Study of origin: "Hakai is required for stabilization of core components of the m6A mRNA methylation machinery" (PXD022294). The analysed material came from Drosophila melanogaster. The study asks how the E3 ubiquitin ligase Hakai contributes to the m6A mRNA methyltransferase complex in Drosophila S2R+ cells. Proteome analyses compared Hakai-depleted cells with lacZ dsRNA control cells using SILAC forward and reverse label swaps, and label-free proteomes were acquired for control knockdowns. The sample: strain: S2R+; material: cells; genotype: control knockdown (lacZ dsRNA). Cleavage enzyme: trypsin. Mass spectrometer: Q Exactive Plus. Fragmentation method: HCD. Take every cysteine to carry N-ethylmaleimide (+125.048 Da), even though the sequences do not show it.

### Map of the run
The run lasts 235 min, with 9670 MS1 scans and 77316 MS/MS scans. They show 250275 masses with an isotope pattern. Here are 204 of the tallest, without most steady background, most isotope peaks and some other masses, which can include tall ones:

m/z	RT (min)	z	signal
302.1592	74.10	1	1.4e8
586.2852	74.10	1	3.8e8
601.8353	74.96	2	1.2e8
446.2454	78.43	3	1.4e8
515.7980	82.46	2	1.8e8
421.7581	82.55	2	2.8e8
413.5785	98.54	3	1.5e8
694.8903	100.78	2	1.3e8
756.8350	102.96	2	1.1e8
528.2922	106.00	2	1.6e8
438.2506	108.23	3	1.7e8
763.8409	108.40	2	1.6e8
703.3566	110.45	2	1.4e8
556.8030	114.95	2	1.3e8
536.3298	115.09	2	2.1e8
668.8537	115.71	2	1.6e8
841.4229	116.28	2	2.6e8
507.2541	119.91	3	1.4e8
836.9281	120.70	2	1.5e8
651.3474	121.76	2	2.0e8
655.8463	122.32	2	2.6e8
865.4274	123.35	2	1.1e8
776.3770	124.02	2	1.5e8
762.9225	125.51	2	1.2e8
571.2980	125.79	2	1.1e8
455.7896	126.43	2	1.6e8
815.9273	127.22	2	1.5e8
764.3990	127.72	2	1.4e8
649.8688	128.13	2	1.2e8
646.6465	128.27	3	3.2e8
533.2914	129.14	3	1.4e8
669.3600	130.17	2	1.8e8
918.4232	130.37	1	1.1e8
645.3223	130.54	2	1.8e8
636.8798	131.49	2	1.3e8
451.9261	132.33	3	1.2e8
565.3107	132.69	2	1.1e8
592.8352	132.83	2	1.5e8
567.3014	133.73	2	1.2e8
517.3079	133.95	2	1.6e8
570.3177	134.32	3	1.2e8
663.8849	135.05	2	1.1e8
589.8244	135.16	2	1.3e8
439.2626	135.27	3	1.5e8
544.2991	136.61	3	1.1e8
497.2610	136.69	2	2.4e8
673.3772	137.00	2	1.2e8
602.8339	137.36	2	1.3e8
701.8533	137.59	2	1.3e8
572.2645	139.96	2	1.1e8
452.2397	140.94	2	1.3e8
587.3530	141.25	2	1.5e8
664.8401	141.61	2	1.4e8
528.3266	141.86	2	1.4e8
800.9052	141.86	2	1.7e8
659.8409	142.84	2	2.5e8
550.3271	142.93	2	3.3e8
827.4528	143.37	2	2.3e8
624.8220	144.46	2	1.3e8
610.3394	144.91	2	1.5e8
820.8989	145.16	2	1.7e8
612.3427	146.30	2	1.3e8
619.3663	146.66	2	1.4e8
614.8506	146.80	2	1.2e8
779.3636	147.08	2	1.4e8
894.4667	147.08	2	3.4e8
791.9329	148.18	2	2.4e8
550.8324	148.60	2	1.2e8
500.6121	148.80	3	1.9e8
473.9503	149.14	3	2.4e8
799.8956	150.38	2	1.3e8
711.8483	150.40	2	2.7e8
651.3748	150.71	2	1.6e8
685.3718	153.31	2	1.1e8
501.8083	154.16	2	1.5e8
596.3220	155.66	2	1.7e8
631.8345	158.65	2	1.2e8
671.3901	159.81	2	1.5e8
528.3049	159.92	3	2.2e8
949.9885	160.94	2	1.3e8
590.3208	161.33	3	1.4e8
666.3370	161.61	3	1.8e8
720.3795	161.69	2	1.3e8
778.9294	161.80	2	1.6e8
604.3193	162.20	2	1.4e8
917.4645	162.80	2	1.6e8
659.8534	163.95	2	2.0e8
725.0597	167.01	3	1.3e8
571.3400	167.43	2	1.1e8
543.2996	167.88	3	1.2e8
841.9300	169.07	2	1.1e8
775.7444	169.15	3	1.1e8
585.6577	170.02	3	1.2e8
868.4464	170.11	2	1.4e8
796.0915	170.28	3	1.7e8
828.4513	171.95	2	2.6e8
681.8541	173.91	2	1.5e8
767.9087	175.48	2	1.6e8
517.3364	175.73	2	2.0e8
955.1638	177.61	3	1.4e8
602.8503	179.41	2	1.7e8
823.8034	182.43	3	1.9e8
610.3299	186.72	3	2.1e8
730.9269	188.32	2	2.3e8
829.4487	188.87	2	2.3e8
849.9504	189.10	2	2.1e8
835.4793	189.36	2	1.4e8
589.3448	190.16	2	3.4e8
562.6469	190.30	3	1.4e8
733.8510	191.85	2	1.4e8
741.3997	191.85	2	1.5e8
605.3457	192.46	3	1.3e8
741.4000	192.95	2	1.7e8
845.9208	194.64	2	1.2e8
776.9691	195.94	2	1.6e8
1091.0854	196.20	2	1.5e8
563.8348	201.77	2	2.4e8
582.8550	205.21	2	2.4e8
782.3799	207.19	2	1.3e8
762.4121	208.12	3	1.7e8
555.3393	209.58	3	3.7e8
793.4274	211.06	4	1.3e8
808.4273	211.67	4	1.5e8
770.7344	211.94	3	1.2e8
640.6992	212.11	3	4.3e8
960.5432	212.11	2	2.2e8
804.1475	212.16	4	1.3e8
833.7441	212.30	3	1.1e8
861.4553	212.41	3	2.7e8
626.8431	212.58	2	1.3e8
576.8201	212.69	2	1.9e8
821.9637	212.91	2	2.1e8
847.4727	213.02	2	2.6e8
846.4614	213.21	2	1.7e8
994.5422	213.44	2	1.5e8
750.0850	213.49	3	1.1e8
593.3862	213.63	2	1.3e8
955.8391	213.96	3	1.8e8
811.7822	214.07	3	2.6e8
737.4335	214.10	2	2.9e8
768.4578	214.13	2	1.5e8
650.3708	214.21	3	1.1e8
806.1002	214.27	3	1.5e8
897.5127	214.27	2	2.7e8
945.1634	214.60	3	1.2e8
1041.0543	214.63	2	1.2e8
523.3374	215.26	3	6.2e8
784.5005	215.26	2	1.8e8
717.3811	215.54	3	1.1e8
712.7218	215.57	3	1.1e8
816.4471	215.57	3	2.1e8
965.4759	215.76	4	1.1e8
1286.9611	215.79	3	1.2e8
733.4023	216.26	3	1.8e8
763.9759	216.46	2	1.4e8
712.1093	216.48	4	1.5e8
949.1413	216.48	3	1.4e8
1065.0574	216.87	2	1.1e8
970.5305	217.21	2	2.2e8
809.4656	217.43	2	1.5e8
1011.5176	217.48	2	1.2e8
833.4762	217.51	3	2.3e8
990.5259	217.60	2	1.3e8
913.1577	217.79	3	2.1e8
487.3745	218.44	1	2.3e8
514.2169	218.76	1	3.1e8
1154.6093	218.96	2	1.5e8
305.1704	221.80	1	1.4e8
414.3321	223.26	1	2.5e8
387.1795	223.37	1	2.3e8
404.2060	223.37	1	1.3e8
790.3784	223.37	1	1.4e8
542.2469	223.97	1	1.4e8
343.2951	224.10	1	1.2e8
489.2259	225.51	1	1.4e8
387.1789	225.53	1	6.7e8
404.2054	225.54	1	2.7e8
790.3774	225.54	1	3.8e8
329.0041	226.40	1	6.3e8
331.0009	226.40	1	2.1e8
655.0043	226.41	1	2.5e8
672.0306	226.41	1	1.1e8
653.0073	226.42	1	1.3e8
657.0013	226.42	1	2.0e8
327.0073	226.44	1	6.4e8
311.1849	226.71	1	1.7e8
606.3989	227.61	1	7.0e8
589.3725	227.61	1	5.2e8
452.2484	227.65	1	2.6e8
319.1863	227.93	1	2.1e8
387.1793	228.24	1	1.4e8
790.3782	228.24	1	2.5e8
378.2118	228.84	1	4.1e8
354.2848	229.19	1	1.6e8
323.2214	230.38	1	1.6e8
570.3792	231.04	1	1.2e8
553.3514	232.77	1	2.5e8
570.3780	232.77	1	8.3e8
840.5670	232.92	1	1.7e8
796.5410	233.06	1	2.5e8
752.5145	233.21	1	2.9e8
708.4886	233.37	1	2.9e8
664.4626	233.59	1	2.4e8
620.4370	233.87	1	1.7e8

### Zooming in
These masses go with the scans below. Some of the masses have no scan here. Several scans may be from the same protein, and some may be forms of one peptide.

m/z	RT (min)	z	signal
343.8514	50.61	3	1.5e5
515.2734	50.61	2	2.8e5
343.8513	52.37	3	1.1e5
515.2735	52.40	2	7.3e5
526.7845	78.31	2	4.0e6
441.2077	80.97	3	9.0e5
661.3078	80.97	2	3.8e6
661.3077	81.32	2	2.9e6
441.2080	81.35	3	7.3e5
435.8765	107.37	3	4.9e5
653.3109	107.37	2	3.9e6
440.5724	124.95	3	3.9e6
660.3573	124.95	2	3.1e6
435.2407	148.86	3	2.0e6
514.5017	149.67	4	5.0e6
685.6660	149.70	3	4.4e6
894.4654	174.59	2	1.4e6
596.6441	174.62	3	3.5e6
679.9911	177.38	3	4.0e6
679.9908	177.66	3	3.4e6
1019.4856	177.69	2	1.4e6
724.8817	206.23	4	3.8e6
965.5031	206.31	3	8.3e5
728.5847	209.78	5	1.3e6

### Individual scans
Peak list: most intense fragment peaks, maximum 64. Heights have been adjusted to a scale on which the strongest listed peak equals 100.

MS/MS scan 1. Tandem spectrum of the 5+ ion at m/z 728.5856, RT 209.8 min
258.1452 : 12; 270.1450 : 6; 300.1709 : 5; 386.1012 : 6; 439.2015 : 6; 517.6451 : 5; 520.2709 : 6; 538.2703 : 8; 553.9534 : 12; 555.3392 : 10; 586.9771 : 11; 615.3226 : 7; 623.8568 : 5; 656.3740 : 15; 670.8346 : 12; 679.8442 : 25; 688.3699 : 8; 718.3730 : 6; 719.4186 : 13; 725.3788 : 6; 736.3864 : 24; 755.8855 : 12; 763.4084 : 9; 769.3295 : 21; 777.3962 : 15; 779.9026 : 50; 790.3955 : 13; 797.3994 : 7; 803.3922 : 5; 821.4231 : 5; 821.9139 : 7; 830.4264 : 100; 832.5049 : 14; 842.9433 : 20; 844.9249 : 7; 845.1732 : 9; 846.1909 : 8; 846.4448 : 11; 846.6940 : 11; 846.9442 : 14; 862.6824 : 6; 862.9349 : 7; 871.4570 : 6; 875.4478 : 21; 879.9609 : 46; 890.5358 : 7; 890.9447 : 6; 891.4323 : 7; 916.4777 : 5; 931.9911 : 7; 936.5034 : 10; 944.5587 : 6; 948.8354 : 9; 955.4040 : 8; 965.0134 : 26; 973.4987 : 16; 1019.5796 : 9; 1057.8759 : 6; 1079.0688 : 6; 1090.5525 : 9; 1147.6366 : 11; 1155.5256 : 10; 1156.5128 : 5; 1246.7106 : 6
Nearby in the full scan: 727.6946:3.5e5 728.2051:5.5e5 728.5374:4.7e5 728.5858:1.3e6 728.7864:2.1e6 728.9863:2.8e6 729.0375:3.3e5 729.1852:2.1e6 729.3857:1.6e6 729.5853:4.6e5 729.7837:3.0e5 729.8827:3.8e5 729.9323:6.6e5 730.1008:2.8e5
Peak identities: 830.43 y14++ | 779.90 y13++ | 879.96 y15++ | 965.01 y17++ | 679.84 y11++ | 736.39 y12++ | 875.45 b16-H2O++ | 777.40 b7-H2O | 846.94 b15-H2O++ | 790.40 b14-H2O++ | 258.15 b3 | 670.83 y11-H2O++ | 553.95 y14+++ | 586.98 y15+++ | 936.50 y16++ | 948.84 y25+++ | 1090.55 b10-NH3 | 763.41 y6 | 538.27 int PICV | 688.37 int PSKEFV | 615.32 y10++ | 821.91 y14-NH3++ | 931.99 b17-H2O++ | 1057.88 y27+++ | 439.20 int PIC | 520.27 y13+++ | 1079.07 y19++ | 916.48 y24+++ | 821.42 y14-H2O++
Proposed sequence: VGTPICVPSKEFVDIGIVTSIESNHKQIEFAR (90%)

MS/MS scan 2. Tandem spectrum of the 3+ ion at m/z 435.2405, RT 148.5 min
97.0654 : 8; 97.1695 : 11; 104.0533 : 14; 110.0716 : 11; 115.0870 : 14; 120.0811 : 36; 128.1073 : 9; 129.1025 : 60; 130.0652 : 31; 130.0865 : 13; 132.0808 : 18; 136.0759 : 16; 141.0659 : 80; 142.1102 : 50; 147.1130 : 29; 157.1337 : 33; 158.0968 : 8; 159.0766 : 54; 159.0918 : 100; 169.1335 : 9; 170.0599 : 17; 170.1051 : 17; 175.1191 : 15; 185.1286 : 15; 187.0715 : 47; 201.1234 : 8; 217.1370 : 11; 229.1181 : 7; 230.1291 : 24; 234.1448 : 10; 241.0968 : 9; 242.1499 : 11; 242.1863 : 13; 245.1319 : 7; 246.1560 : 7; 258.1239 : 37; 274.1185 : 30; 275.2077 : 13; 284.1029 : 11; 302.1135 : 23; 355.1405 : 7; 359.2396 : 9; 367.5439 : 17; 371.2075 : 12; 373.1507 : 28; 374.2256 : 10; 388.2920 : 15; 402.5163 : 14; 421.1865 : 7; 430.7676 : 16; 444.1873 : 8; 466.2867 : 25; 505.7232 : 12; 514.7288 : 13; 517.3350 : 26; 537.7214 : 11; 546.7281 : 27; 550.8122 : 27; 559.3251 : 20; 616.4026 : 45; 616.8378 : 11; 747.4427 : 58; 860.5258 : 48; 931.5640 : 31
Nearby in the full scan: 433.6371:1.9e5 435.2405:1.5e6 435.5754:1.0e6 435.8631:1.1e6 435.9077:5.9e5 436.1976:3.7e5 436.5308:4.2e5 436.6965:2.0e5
Peak identities: 159.09 imm W | 129.10 y1-H2O | 747.44 y6 | 159.08 a2 | 860.53 y7 | 187.07 b2 | 616.40 y5 | 258.12 int WA | 157.13 int AL-CO | 931.56 y8 | 274.12 int DW-CO | 147.11 y1 | 373.15 b3 | 550.81 y9-NH3++ | 517.34 y4 | 466.29 y8++ | 230.13 int WA-CO | 302.11 int DW | 559.33 y9++ | 430.77 y7++ | 388.29 y3 | 185.13 int AL | 104.05 imm M | 130.09 y1-NH3 | 275.21 y2 | 242.19 int LK | 371.21 int WAL | 217.14 int LM-CO | 616.84 y10++ | 374.23 y6++ | 444.19 b4 | 201.12 int VE-CO | 245.13 int LM | 229.12 int VE | 355.14 b3-H2O
Proposed sequence: ADWALMVELKK (99%)

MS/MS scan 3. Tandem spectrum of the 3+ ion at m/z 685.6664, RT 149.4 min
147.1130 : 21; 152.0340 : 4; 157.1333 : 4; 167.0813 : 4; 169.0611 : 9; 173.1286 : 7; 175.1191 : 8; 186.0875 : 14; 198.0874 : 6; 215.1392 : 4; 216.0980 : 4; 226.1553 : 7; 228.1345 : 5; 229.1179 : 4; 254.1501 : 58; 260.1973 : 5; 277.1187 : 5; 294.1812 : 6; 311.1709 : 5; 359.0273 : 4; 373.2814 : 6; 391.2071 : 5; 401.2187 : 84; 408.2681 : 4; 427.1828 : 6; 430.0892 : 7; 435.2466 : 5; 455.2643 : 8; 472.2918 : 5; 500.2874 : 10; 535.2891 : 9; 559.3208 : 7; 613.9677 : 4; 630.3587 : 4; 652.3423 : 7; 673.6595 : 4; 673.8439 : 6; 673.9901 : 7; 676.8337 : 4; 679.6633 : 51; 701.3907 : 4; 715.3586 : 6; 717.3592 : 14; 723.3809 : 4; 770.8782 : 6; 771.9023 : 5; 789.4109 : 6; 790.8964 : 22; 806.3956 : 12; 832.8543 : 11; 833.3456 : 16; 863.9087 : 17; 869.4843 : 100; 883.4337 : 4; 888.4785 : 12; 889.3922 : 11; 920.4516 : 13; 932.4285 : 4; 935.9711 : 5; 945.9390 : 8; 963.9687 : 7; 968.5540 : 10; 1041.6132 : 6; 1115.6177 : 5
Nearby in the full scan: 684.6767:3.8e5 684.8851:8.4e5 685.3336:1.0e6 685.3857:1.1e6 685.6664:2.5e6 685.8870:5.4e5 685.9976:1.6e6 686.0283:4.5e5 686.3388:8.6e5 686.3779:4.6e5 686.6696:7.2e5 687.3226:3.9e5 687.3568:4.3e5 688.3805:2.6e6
Peak identities: 679.66 precursor-H2O+++ | 147.11 y1 | 863.91 y13++ | 833.35 b13-NH3++ | 920.45 y14++ | 806.40 y12++ | 832.85 b13-H2O++ | 889.39 b14-H2O++ | 535.29 y8++ | 945.94 b15-H2O++ | 963.97 y15++ | 198.09 b2-H2O | 373.28 y3 | 427.18 b4-NH3 | 770.88 y11++ | 260.20 y2 | 311.17 b3-H2O | 216.10 b2 | 613.97 y14+++
Proposed sequence: QSIDACKDYFRDDLIK (99%)

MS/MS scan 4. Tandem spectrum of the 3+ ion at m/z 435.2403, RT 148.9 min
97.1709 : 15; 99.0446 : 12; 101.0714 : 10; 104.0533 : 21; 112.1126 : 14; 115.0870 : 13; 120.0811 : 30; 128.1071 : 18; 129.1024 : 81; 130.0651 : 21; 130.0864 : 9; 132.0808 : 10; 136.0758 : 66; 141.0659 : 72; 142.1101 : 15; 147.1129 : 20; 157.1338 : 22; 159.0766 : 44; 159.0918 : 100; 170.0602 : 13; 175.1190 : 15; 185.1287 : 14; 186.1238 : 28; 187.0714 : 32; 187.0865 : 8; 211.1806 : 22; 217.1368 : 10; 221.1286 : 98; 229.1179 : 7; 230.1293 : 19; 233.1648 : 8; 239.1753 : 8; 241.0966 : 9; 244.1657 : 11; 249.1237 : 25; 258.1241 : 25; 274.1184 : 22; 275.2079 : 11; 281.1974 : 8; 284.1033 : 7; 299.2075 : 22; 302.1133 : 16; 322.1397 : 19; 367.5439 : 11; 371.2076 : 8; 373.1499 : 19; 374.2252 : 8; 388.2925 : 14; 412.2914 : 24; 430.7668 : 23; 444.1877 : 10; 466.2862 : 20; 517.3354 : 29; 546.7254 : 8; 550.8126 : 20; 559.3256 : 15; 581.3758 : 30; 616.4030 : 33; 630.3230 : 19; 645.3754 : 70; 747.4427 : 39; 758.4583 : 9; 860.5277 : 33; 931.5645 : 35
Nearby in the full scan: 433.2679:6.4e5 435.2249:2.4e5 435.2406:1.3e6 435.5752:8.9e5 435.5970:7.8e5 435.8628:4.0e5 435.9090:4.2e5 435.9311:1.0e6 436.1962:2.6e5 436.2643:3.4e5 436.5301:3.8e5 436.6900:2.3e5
The same precursor as scan 2 and at about the same time. Shared peaks include scan 2's y5, y6, y6++, y7, y7++, y8, y8++ and y9++.
Peak identities: 159.09 imm W | 129.10 y1-H2O | 159.08 a2 | 747.44 y6 | 931.56 y8 | 616.40 y5 | 860.53 y7 | 187.07 b2 | 517.34 y4 | 430.77 y7++ | 104.05 imm M | 147.11 y1 | 550.81 y9-NH3++ | 466.29 y8++ | 373.15 b3 | 559.33 y9++ | 388.29 y3 | 275.21 y2 | 444.19 b4 | 130.09 y1-NH3 | 374.23 y6++ | 371.21 int WAL
Proposed sequence: ADWALMVELKK (99%)

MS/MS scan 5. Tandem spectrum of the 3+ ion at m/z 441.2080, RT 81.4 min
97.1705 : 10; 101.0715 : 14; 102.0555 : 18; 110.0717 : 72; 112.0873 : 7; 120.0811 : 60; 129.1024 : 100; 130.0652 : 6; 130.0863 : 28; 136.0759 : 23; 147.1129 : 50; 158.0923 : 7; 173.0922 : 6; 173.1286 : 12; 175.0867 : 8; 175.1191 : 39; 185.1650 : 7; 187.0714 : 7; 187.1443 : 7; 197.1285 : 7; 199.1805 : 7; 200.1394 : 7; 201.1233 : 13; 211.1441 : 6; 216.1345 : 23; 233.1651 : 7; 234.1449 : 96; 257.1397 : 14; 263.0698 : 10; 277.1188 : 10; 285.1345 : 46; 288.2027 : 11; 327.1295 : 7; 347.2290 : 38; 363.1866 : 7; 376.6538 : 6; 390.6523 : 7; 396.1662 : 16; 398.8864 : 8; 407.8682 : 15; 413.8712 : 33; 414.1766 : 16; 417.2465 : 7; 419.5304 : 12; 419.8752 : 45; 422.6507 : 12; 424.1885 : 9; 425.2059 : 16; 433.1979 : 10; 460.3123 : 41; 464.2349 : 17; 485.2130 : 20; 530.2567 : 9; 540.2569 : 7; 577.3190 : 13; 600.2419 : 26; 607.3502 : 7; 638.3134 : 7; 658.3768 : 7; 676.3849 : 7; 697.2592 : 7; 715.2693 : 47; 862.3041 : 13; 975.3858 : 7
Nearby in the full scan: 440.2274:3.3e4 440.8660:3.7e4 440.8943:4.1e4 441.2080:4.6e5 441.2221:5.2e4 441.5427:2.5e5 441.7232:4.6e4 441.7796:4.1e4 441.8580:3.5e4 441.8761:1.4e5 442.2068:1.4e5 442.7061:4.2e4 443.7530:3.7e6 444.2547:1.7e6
Peak identities: 129.10 y1-H2O | 234.14 y2 | 110.07 imm H | 120.08 imm F | 147.11 y1 | 715.27 b6 | 285.13 b2 | 419.88 precursor-CH4SO+++ | 460.31 y4 | 347.23 y3 | 130.09 y1-NH3 | 600.24 b5 | 216.13 y2-H2O | 485.21 b4 | 102.06 imm E | 414.18 b3 | 396.17 b3-H2O | 257.14 a2 | 862.30 b7 | 201.12 int IS | 173.13 int IS-CO | 422.65 b7-H2O++ | 277.12 int FE | 263.07 int DM[+15.9949] | 975.39 b8 | 658.38 y6-CH4SO | 697.26 b6-H2O | 607.35 y5 | 187.07 int AD
Proposed sequence: HFEADDM[+15.9949]LISK (99%)

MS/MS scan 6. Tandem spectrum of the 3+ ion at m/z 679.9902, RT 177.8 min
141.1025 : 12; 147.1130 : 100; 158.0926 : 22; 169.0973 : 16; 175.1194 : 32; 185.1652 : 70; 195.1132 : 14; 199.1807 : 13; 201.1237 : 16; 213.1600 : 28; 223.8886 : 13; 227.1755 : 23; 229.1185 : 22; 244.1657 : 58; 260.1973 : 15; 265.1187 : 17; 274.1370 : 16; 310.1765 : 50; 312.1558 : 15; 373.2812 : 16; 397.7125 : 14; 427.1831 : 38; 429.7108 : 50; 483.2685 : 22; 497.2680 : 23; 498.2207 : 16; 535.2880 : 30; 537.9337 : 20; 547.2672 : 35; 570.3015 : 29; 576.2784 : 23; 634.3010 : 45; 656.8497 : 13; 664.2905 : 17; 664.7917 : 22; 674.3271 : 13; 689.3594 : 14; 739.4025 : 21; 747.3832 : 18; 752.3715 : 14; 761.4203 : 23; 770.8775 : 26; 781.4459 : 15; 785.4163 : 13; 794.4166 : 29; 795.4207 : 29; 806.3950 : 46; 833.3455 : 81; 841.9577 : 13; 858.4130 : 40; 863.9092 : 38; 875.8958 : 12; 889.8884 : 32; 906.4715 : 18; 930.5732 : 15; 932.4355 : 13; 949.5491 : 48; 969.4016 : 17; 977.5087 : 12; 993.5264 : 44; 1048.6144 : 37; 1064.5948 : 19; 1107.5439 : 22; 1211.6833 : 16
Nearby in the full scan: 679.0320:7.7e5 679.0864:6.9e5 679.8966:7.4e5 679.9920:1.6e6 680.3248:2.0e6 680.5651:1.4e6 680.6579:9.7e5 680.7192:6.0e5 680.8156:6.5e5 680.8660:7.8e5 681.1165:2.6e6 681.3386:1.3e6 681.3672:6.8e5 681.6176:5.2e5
Relative to scan 3, the neutral mass is about 17.03 Da lighter. The peaks in common include that scan's y1, y2, y3, y8++, y11++, y12++ and y13++.
Peak identities: 147.11 y1 | 833.35 b13++ | 806.40 y12++ | 863.91 y13++ | 427.18 b4 | 889.89 b14++ | 535.29 y8++ | 770.88 y11++ | 576.28 y13+++ | 969.40 b8 | 498.22 b5 | 373.28 y3 | 260.20 y2 | 312.16 b3 | 656.85 y10++
Proposed sequence: [-17.0265]-QSIDACKDYFRDDLIK (99%)

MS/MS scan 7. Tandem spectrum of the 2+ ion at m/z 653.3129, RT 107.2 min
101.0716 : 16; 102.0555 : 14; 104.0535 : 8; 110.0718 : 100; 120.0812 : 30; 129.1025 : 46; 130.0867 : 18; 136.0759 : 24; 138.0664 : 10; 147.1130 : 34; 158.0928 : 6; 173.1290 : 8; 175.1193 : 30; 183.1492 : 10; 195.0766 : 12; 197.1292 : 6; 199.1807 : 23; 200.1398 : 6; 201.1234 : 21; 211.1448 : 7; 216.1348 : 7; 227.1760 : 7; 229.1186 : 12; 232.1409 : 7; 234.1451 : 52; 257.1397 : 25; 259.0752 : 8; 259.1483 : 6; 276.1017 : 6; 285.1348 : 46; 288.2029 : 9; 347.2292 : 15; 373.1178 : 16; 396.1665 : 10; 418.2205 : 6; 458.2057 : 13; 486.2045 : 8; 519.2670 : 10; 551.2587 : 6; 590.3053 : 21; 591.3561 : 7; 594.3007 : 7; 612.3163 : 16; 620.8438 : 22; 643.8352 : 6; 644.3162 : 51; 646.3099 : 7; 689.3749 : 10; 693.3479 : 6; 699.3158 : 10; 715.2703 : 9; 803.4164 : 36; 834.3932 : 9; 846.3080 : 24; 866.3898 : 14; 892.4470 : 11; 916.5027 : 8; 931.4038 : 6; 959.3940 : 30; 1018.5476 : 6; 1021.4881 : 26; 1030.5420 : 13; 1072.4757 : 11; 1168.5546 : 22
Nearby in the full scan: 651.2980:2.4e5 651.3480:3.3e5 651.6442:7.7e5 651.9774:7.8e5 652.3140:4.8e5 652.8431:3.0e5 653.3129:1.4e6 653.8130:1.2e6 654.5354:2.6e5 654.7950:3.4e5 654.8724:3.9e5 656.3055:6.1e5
Compared with scan 5, this peptide measures about 15.99 Da lighter. Shared peaks include that scan's b2, b6, y1, y2 and y3. Shifted by that mass: scan 5's b7 to 846.31, b8 to 959.39, y5 to 591.36.
Peak identities: 110.07 imm H | 234.15 y2 | 285.13 b2 | 129.10 y1-H2O | 147.11 y1 | 959.39 b8 | 120.08 imm F | 1021.49 y9 | 257.14 a2 | 846.31 b7 | 199.18 int LI-CO | 1168.55 y10 | 201.12 int IS | 130.09 y1-NH3 | 347.23 y3 | 102.06 imm E | 892.45 y8 | 1072.48 b9 | 396.17 b3-H2O | 715.27 b6 | 104.05 imm M | 173.13 int IS-CO | 591.36 y5 | 216.13 y2-H2O | 227.18 int LI | 931.40 a8
Proposed sequence: HFEADDMLISK (99%)

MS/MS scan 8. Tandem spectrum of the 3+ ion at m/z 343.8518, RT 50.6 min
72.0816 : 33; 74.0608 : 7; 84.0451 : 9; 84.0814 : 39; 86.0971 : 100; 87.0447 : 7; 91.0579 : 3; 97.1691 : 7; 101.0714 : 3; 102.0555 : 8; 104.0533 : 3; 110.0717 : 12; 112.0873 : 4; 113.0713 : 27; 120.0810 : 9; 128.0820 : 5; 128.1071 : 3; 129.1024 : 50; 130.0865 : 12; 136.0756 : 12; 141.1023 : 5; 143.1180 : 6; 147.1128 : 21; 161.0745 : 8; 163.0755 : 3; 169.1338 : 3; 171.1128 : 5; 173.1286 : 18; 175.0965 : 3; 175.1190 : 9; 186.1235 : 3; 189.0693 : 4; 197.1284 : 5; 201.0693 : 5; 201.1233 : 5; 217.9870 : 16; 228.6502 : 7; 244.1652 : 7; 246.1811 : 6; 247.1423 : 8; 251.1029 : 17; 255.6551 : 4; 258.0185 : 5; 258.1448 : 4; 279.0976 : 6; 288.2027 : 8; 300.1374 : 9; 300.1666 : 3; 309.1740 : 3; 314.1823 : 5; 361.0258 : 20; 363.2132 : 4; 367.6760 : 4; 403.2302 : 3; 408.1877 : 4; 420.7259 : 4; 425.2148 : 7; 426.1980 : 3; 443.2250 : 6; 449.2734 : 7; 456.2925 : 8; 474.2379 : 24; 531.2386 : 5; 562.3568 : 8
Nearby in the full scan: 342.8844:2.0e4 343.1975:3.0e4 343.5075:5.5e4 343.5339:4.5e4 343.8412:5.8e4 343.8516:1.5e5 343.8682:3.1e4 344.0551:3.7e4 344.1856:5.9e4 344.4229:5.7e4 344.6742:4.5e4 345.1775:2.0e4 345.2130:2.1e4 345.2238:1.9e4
Peak identities: 86.10 imm L/I | 129.10 y1-H2O | 84.08 imm K-NH3 | 72.08 imm V | 474.24 y3 | 147.11 y1 | 130.09 y1-NH3 | 84.05 imm E-H2O | 102.06 imm E | 74.06 y1++ | 425.21 b4-H2O | 443.23 b4 | 246.18 y2 | 314.18 b3 | 186.12 b2 | 426.20 b4-NH3 | 101.07 imm Q
Proposed sequence: KGQEICVK (99%)

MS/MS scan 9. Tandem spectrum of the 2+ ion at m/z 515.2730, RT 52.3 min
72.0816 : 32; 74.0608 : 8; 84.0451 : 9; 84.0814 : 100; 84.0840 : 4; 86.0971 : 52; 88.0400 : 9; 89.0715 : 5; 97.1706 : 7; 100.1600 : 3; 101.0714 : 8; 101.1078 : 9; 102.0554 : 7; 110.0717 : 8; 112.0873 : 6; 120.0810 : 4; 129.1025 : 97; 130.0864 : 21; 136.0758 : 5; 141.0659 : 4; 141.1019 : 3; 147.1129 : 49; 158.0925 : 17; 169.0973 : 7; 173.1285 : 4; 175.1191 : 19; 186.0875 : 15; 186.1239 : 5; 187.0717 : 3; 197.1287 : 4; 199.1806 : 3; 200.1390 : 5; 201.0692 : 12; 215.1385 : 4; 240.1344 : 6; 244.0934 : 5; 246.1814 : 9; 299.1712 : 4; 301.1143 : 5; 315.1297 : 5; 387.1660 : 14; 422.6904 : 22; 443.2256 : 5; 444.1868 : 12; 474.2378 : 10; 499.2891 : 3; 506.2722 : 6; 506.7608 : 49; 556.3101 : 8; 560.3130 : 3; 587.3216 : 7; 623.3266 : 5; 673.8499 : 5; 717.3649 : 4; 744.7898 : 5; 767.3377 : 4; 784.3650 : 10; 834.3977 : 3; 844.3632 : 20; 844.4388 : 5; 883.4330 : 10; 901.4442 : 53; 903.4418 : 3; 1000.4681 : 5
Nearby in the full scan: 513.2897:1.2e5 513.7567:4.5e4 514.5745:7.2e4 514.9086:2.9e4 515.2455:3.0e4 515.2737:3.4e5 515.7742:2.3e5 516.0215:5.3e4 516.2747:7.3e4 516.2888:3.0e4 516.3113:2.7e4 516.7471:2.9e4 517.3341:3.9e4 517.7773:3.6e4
Same neutral mass as scan 8, in a different charge state, but 2 min later. The peaks in common include that scan's b2, b4, y1, y2 and y3.
Peak identities: 84.08 imm K-NH3 | 129.10 y1-H2O | 901.44 y7 | 86.10 imm L/I | 506.76 precursor-NH3++ | 147.11 y1 | 72.08 imm V | 130.09 y1-NH3 | 158.09 int GQ-CO | 186.09 int GQ | 883.43 b7 | 784.37 b6 | 474.24 y3 | 246.18 y2 | 84.05 imm E-H2O | 101.11 a1 | 556.31 b5 | 101.07 imm Q | 102.06 imm E | 169.10 b2-NH3 | 587.32 y4 | 506.27 precursor-H2O++ | 186.12 b2 | 443.23 b4 | 315.13 int GQE | 767.34 b6-NH3
Proposed sequence: KGQEICVK (99%)

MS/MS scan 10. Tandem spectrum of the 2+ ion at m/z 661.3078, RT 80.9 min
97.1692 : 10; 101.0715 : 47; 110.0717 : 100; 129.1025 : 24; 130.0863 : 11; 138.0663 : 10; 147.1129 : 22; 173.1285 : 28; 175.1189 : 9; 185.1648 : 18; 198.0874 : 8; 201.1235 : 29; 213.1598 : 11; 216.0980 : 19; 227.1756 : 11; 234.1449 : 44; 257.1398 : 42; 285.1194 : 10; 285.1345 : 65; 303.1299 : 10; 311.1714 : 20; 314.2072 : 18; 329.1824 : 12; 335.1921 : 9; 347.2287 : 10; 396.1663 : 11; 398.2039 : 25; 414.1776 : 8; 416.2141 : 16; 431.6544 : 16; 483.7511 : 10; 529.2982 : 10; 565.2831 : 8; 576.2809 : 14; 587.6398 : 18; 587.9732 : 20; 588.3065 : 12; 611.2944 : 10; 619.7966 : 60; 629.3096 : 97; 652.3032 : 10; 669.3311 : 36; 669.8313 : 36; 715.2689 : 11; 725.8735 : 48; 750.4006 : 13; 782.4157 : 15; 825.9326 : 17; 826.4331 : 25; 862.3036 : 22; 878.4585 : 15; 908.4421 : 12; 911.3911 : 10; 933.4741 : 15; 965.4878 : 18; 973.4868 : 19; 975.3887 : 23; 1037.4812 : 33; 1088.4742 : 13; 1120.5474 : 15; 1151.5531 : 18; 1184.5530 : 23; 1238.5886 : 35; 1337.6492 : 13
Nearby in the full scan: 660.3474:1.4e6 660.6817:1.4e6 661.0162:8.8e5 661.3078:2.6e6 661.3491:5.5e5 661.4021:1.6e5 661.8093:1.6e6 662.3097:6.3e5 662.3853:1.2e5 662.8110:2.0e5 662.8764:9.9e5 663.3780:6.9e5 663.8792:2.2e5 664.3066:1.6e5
Same neutral mass as scan 5, at another charge. Shared peaks include scan 5's b2, b3, b6, b7, b8, y1, y2 and y3.
Peak identities: 110.07 imm H | 629.31 precursor-CH4SO++ | 285.13 b2 | 234.14 y2 | 257.14 a2 | 1037.48 y9 | 129.10 y1-H2O | 975.39 b8 | 1184.55 y10 | 147.11 y1 | 862.30 b7 | 973.49 y9-CH4SO | 314.21 int LIS | 431.65 b7++ | 1120.55 y10-CH4SO | 1088.47 b9 | 908.44 y8 | 715.27 b6 | 130.09 y1-NH3 | 396.17 b3-H2O | 347.23 y3 | 652.30 precursor-H2O++ | 911.39 b8-CH4SO | 414.18 b3
Proposed sequence: HFEADDM[+15.9949]LISK (99%)
Further peaks fit a co-eluting peptide: LSQSIIVSGESGAGKTESTK [z=3] - 201.12 b2 | 329.18 b3 | 335.19 y3 | 416.21 b4 | 529.30 b5 | 565.28 y5 | 750.40 y7 | 878.46 y9 | 965.49 y10 | 1151.55 y12 | 1238.59 y13 | 1337.65 y14

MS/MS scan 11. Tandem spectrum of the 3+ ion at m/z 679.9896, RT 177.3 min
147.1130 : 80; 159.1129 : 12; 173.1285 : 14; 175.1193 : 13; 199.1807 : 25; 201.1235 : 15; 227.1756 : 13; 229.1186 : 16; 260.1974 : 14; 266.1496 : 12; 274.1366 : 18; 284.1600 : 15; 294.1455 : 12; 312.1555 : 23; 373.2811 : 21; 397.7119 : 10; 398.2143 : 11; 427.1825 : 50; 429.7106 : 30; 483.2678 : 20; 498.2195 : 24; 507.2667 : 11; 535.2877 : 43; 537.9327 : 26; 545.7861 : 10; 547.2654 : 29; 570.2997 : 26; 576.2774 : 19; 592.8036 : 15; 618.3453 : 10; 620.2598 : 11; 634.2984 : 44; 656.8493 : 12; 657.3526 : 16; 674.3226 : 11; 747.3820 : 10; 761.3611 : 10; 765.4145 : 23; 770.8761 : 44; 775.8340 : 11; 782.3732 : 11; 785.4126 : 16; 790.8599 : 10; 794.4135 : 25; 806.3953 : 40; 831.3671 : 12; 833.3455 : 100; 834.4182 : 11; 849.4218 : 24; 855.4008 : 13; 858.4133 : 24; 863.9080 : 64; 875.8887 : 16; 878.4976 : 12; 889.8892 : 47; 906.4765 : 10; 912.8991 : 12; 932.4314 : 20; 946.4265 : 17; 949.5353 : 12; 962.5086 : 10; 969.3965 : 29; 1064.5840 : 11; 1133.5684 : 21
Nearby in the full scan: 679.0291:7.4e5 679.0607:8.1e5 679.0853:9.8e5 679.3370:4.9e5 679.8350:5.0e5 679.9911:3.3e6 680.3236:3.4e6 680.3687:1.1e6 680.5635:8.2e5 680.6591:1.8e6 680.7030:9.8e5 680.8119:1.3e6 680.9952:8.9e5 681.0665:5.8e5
The same precursor as scan 6 and at about the same time. Shared peaks include that scan's y2, y3, y8++, y10++, y11++, y12++, y13++ and y13+++.
Peak identities: 833.35 b13++ | 147.11 y1 | 863.91 y13++ | 427.18 b4 | 889.89 b14++ | 770.88 y11++ | 535.29 y8++ | 806.40 y12++ | 969.40 b8 | 199.18 int LI-CO | 498.22 b5 | 312.16 b3 | 373.28 y3 | 576.28 y13+++ | 946.43 b15++ | 657.35 y10++ isotope | 229.12 int ID | 284.16 a3 | 592.80 y9++ | 201.12 int SI | 173.13 int SI-CO | 260.20 y2 | 855.40 y13-NH3++ | 227.18 int LI | 294.15 b3-H2O | 656.85 y10++ | 674.32 precursor-NH3+++ | 775.83 b12++
Proposed sequence: [-17.0265]-QSIDACKDYFRDDLIK (99%)

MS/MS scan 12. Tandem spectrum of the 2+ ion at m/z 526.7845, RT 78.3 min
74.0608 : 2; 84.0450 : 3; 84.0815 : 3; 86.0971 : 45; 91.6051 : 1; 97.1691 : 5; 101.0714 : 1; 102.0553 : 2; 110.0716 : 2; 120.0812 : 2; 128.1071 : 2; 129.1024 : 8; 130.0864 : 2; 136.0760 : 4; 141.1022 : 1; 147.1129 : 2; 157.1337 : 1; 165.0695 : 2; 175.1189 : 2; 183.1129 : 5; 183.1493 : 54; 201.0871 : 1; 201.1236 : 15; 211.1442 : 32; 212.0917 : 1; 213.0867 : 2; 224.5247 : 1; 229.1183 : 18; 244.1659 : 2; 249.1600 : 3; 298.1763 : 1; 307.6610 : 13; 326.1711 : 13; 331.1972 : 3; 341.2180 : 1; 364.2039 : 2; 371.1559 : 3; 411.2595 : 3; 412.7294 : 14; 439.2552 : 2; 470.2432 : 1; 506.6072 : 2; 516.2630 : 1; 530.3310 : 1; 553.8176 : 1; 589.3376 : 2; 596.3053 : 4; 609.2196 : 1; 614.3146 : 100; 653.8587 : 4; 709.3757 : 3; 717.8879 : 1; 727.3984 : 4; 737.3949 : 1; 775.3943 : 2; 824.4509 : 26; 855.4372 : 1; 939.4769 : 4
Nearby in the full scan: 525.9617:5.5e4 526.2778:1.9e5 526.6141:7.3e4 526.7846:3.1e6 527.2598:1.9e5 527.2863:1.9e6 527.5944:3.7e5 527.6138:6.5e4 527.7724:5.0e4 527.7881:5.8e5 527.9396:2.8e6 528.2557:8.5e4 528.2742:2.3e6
Peak identities: 614.31 y6 | 183.15 int PI-CO | 86.10 imm L/I | 211.14 int PI | 824.45 y8 | 229.12 b2 | 201.12 a2 | 412.73 y8++ | 326.17 b3 | 307.66 y6++ | 129.10 y1-H2O | 596.31 y6-H2O | 939.48 y9 | 727.40 y7 | 84.08 imm K-NH3 | 331.20 y3 | 84.05 imm E-H2O | 411.26 a4 | 371.16 int PGES | 244.17 y2 | 130.09 y1-NH3 | 213.09 int DP | 147.11 y1 | 102.06 imm E | 439.26 b4 | 364.20 y7++ | 298.18 a3 | 470.24 y9++
Proposed sequence: IDPIPGESPK (99%)

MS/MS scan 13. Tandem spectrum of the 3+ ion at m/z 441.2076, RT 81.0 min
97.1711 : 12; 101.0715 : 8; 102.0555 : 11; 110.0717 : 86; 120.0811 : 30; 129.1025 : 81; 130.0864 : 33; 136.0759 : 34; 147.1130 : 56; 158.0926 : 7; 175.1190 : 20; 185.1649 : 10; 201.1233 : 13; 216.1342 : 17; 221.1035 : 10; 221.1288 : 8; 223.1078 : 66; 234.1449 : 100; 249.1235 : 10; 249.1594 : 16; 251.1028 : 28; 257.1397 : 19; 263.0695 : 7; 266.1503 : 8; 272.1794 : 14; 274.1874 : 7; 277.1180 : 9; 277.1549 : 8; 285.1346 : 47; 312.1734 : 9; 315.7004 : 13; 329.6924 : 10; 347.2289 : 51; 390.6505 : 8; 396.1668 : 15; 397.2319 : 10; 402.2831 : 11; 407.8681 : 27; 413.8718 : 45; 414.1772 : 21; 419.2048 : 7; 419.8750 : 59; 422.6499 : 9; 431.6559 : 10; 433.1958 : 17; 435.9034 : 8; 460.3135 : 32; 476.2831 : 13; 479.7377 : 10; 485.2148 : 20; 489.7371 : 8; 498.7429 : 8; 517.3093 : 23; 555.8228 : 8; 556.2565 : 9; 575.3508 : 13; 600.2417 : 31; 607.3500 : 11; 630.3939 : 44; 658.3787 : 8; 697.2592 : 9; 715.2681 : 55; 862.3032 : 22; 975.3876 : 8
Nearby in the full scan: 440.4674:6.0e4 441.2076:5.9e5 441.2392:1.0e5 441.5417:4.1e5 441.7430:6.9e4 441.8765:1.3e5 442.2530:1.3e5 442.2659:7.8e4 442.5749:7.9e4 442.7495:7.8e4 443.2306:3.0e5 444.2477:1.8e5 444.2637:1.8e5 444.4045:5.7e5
The same neutral mass as scan 10, in a different charge state and at about the same time. Recurring here: scan 10's b3, b6, b7, b7++, b8, y1, y2 and y3.
Peak identities: 234.14 y2 | 110.07 imm H | 129.10 y1-H2O | 419.88 precursor-CH4SO+++ | 147.11 y1 | 715.27 b6 | 347.23 y3 | 285.13 b2 | 130.09 y1-NH3 | 460.31 y4 | 600.24 b5 | 120.08 imm F | 862.30 b7 | 414.18 b3 | 485.21 b4 | 257.14 a2 | 216.13 y2-H2O | 396.17 b3-H2O | 201.12 int IS | 102.06 imm E | 607.35 y5 | 249.12 int FE-CO | 431.66 b7++ | 277.12 int FE | 422.65 b7-H2O++ | 697.26 b6-H2O | 975.39 b8 | 658.38 y6-CH4SO | 419.20 y7++ | 263.07 int DM[+15.9949]
Proposed sequence: HFEADDM[+15.9949]LISK (99%)

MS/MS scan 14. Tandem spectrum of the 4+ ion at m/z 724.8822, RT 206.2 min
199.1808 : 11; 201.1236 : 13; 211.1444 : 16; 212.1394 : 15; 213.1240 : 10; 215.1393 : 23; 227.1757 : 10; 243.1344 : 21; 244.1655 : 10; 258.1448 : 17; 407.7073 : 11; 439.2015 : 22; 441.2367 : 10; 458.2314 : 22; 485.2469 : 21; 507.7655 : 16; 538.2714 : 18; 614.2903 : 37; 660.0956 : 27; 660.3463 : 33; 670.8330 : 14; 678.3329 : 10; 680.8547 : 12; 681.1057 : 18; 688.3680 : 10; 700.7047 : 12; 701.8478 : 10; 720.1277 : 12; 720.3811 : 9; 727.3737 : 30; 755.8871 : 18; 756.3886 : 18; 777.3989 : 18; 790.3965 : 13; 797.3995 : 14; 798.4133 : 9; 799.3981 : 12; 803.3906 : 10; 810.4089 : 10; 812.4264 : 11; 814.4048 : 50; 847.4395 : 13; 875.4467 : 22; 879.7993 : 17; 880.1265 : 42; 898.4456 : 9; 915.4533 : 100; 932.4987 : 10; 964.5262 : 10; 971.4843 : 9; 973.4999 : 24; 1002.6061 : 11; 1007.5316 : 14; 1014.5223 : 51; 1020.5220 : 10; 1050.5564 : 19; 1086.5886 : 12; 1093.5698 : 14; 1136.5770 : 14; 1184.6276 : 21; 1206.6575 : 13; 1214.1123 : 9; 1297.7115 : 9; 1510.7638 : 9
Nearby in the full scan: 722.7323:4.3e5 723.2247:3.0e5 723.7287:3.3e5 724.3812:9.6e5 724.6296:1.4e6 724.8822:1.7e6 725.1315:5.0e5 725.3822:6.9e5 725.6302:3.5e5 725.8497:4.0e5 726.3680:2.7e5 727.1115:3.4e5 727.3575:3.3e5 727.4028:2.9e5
Peak identities: 915.45 y8 | 1014.52 y9 | 814.40 y7 | 880.13 y23+++ isotope | 614.29 y5 | 660.35 y23++++ isotope | 727.37 y6 | 660.10 y23++++ | 215.14 int IE-CO | 458.23 y8++ | 875.45 b16-H2O++ | 439.20 int PIC | 1184.63 y11 | 243.13 int IE | 485.25 y4 | 1050.56 y19++ | 777.40 b7-H2O | 538.27 int PICV | 879.80 y23+++ | 258.14 b3 | 211.14 int PI | 507.77 y9++ | 790.40 b14-H2O++ | 201.12 int VT | 847.44 y22+++ | 720.13 precursor-NH3++++ | 700.70 y19+++ | 799.40 b14++ | 407.71 y7++ | 688.37 int PSKEFV | 678.33 b6-H2O | 1214.11 y21++ | 1297.71 y12 | 720.38 precursor-NH3++++ isotope
Proposed sequence: VGTPICVPSKEFVDIGIVTSIESNHK picked at isotope +2 (99%)

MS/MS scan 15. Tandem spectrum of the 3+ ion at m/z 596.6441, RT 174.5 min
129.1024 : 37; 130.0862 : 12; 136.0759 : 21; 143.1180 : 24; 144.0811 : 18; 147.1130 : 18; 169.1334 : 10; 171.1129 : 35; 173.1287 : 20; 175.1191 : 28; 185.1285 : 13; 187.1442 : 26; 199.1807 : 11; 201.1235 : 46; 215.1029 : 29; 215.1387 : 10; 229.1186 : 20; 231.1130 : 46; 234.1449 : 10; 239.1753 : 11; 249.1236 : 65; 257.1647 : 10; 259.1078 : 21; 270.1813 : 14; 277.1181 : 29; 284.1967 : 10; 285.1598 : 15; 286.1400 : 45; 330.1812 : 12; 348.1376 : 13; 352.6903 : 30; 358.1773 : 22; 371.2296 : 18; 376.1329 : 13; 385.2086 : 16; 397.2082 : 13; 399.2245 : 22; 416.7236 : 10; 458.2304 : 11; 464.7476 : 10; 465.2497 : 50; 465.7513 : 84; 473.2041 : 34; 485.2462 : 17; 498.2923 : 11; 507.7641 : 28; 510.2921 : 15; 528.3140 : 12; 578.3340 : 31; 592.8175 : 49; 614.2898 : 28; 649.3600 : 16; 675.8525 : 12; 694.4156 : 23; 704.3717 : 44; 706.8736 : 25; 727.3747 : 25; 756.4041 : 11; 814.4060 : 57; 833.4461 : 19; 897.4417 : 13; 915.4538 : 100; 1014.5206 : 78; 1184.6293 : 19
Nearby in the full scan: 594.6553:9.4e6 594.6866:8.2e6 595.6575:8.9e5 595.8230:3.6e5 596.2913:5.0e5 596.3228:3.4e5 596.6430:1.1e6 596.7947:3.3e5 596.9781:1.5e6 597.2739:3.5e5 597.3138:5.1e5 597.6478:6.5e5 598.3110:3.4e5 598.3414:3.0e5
Peak identities: 915.45 y8 | 1014.52 y9 | 249.12 a2 | 814.41 y7 | 592.82 y11++ | 201.12 int VT | 286.14 int DIG | 129.10 y1-H2O | 171.11 int IG | 473.20 b4-H2O | 215.10 int VD | 277.12 b2 | 614.29 y5 | 507.76 y9++ | 706.87 y13++ | 727.37 y6 | 143.12 int IG-CO | 399.22 int DIGI | 358.18 b3-H2O | 259.11 b2-H2O | 173.13 int VT-CO | 229.12 int DI | 1184.63 y11 | 371.23 int GIVT | 147.11 y1 | 485.25 y4 | 649.36 y12++ | 385.21 int VDIG | 270.18 int GIV | 897.44 y8-H2O | 130.09 y1-NH3 | 756.40 y14++ | 458.23 y8++ | 284.20 int IGI
Proposed sequence: EFVDIGIVTSIESNHK (99%)

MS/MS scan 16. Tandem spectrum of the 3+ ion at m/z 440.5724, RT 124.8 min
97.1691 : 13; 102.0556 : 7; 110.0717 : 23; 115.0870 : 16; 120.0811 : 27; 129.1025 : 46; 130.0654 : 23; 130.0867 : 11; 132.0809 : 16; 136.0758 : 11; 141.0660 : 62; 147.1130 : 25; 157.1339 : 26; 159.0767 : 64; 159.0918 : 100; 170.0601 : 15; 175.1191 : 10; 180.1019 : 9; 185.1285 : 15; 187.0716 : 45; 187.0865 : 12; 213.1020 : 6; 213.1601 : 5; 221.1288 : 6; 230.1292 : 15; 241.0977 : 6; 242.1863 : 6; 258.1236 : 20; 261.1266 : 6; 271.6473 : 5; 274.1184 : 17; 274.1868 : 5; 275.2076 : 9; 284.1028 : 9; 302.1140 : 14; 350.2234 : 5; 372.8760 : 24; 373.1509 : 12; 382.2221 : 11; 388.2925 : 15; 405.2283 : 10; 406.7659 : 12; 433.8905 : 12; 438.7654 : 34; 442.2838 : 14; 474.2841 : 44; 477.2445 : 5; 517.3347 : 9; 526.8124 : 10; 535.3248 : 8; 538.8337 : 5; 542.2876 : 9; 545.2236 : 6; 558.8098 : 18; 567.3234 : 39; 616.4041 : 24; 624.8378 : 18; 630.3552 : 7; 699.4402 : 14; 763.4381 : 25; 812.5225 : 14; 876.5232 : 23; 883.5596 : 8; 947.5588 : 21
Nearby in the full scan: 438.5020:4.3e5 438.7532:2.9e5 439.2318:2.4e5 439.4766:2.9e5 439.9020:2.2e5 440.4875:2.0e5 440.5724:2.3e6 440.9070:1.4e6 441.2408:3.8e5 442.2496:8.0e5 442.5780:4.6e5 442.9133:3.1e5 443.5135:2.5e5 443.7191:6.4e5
Against scan 2, the neutral mass is about 16.00 Da heavier. Shared peaks include that scan's b2, b3, y1, y2, y3, y4 and y5. Shifted by that mass, divided by the ion's charge: scan 2's y6 to 763.44, y6++ to 382.22, y7 to 876.52, y7++ to 438.77, y8 to 947.56.
Peak identities: 159.09 imm W | 159.08 a2 | 129.10 y1-H2O | 187.07 b2 | 474.28 y8++ | 567.32 y9++ | 438.77 y7++ | 157.13 int AL-CO | 763.44 y6 | 147.11 y1 | 616.40 y5 | 876.52 y7 | 947.56 y8 | 258.12 int WA | 558.81 y9-NH3++ | 624.84 y10++ | 274.12 int DW-CO | 388.29 y3 | 185.13 int AL | 230.13 int WA-CO | 699.44 y6-CH4SO | 302.11 int DW | 442.28 y8-CH4SO++ | 812.52 y7-CH4SO | 373.15 b3 | 406.77 y7-CH4SO++ | 130.09 y1-NH3 | 382.22 y6++ | 275.21 y2 | 517.33 y4 | 883.56 y8-CH4SO | 535.32 y9-CH4SO++ | 102.06 imm E | 242.19 int LK | 261.13 int LM[+15.9949] | 350.22 y6-CH4SO++
Proposed sequence: ADWALM[+15.9949]VELKK (99%)

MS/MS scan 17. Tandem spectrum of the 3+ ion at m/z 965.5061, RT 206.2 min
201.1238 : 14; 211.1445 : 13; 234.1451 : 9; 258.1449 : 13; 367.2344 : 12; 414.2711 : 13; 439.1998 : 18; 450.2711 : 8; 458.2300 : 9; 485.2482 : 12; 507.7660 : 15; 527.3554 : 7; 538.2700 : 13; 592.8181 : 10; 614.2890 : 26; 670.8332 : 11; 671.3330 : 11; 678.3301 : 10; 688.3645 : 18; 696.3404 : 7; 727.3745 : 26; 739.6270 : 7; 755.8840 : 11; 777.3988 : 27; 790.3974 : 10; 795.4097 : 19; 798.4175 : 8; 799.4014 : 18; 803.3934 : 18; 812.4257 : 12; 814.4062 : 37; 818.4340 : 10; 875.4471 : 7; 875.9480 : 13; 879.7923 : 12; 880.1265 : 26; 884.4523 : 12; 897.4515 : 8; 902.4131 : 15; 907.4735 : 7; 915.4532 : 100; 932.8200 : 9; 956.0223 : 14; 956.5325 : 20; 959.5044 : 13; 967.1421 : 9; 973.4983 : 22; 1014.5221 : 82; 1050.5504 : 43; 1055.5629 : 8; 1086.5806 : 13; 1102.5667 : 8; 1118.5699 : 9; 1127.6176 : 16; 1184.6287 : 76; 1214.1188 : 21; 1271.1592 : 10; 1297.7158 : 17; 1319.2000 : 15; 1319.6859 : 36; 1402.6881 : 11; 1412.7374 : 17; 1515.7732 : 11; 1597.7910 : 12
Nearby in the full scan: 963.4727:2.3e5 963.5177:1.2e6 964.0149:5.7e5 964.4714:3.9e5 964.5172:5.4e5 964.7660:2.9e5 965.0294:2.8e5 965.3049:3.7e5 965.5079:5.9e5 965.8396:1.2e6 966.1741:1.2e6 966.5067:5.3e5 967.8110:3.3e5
Compared with scan 1, the neutral mass is about 744.40 Da lighter. Recurring here: scan 1's b3. Shifted by that mass, divided by the ion's charge: scan 1's y14++ to 458.23 (y8++ here), y15++ to 507.77 (y9++ here), y17++ to 592.82 (y11++ here).
Peak identities: 915.45 y8 | 1014.52 y9 | 1184.63 y11 | 1050.55 y19++ | 814.41 y7 | 777.40 b7-H2O | 727.37 y6 | 880.13 y23+++ isotope | 614.29 y5 | 1214.12 y21++ | 795.41 b7 | 799.40 b14++ | 439.20 int PIC | 688.36 int PSKEFV | 1412.74 y13 | 1297.72 y12 | 1127.62 y10 | 507.77 y9++ | 1319.20 y23++ | 201.12 int VT | 211.14 int PI | 875.95 b16-NH3++ | 258.14 b3 | 538.27 int PICV | 959.50 precursor-H2O+++ | 884.45 b16++ | 485.25 y4 | 879.79 y23+++ | 1597.79 b14 | 790.40 b14-H2O++ | 678.33 b6-H2O | 592.82 y11++ | 458.23 y8++ | 450.27 b5-H2O | 897.45 y8-H2O | 696.34 b6 | 875.45 b16-H2O++
Proposed sequence: VGTPICVPSKEFVDIGIVTSIESNHK (99%)

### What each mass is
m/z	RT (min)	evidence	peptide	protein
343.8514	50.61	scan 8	KGQEICVK	eIF5B
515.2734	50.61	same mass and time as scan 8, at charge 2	KGQEICVK	eIF5B
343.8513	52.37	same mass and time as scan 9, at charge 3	KGQEICVK	eIF5B
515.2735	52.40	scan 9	KGQEICVK	eIF5B
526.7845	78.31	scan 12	IDPIPGESPK	eIF5B
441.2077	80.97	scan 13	HFEADDM[+15.9949]LISK	eIF5B
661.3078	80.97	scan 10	HFEADDM[+15.9949]LISK	eIF5B
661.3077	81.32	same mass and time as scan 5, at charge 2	HFEADDM[+15.9949]LISK	eIF5B
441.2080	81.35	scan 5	HFEADDM[+15.9949]LISK	eIF5B
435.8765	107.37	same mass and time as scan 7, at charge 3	HFEADDMLISK	eIF5B
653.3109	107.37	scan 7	HFEADDMLISK	eIF5B
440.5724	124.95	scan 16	ADWALM[+15.9949]VELKK	eIF5B
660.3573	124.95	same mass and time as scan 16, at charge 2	ADWALM[+15.9949]VELKK	eIF5B
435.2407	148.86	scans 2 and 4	ADWALMVELKK	eIF5B
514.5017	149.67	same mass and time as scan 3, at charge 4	QSIDACKDYFRDDLIK	eIF5B
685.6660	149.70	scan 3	QSIDACKDYFRDDLIK	eIF5B
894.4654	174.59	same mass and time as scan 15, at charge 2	EFVDIGIVTSIESNHK	eIF5B
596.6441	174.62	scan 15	EFVDIGIVTSIESNHK	eIF5B
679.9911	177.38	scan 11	[-17.0265]-QSIDACKDYFRDDLIK	eIF5B
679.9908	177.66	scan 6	[-17.0265]-QSIDACKDYFRDDLIK	eIF5B
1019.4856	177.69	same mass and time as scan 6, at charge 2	[-17.0265]-QSIDACKDYFRDDLIK	eIF5B
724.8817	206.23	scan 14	VGTPICVPSKEFVDIGIVTSIESNHK picked at isotope +2	eIF5B
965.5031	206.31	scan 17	VGTPICVPSKEFVDIGIVTSIESNHK	eIF5B
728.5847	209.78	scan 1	VGTPICVPSKEFVDIGIVTSIESNHKQIEFAR	eIF5B

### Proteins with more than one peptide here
- Scans 1, 2, 3, 4, 5, 6, 7, 8, 9, 10, 11, 12, 13, 14, 15, 16 and 17: 8 peptides of Eukaryotic translation initiation factor 5B (eIF5B, Q9NJH7). These scans cover residues 1045-1094, 1099-1109 and 1113-1139 of its 1144 residues.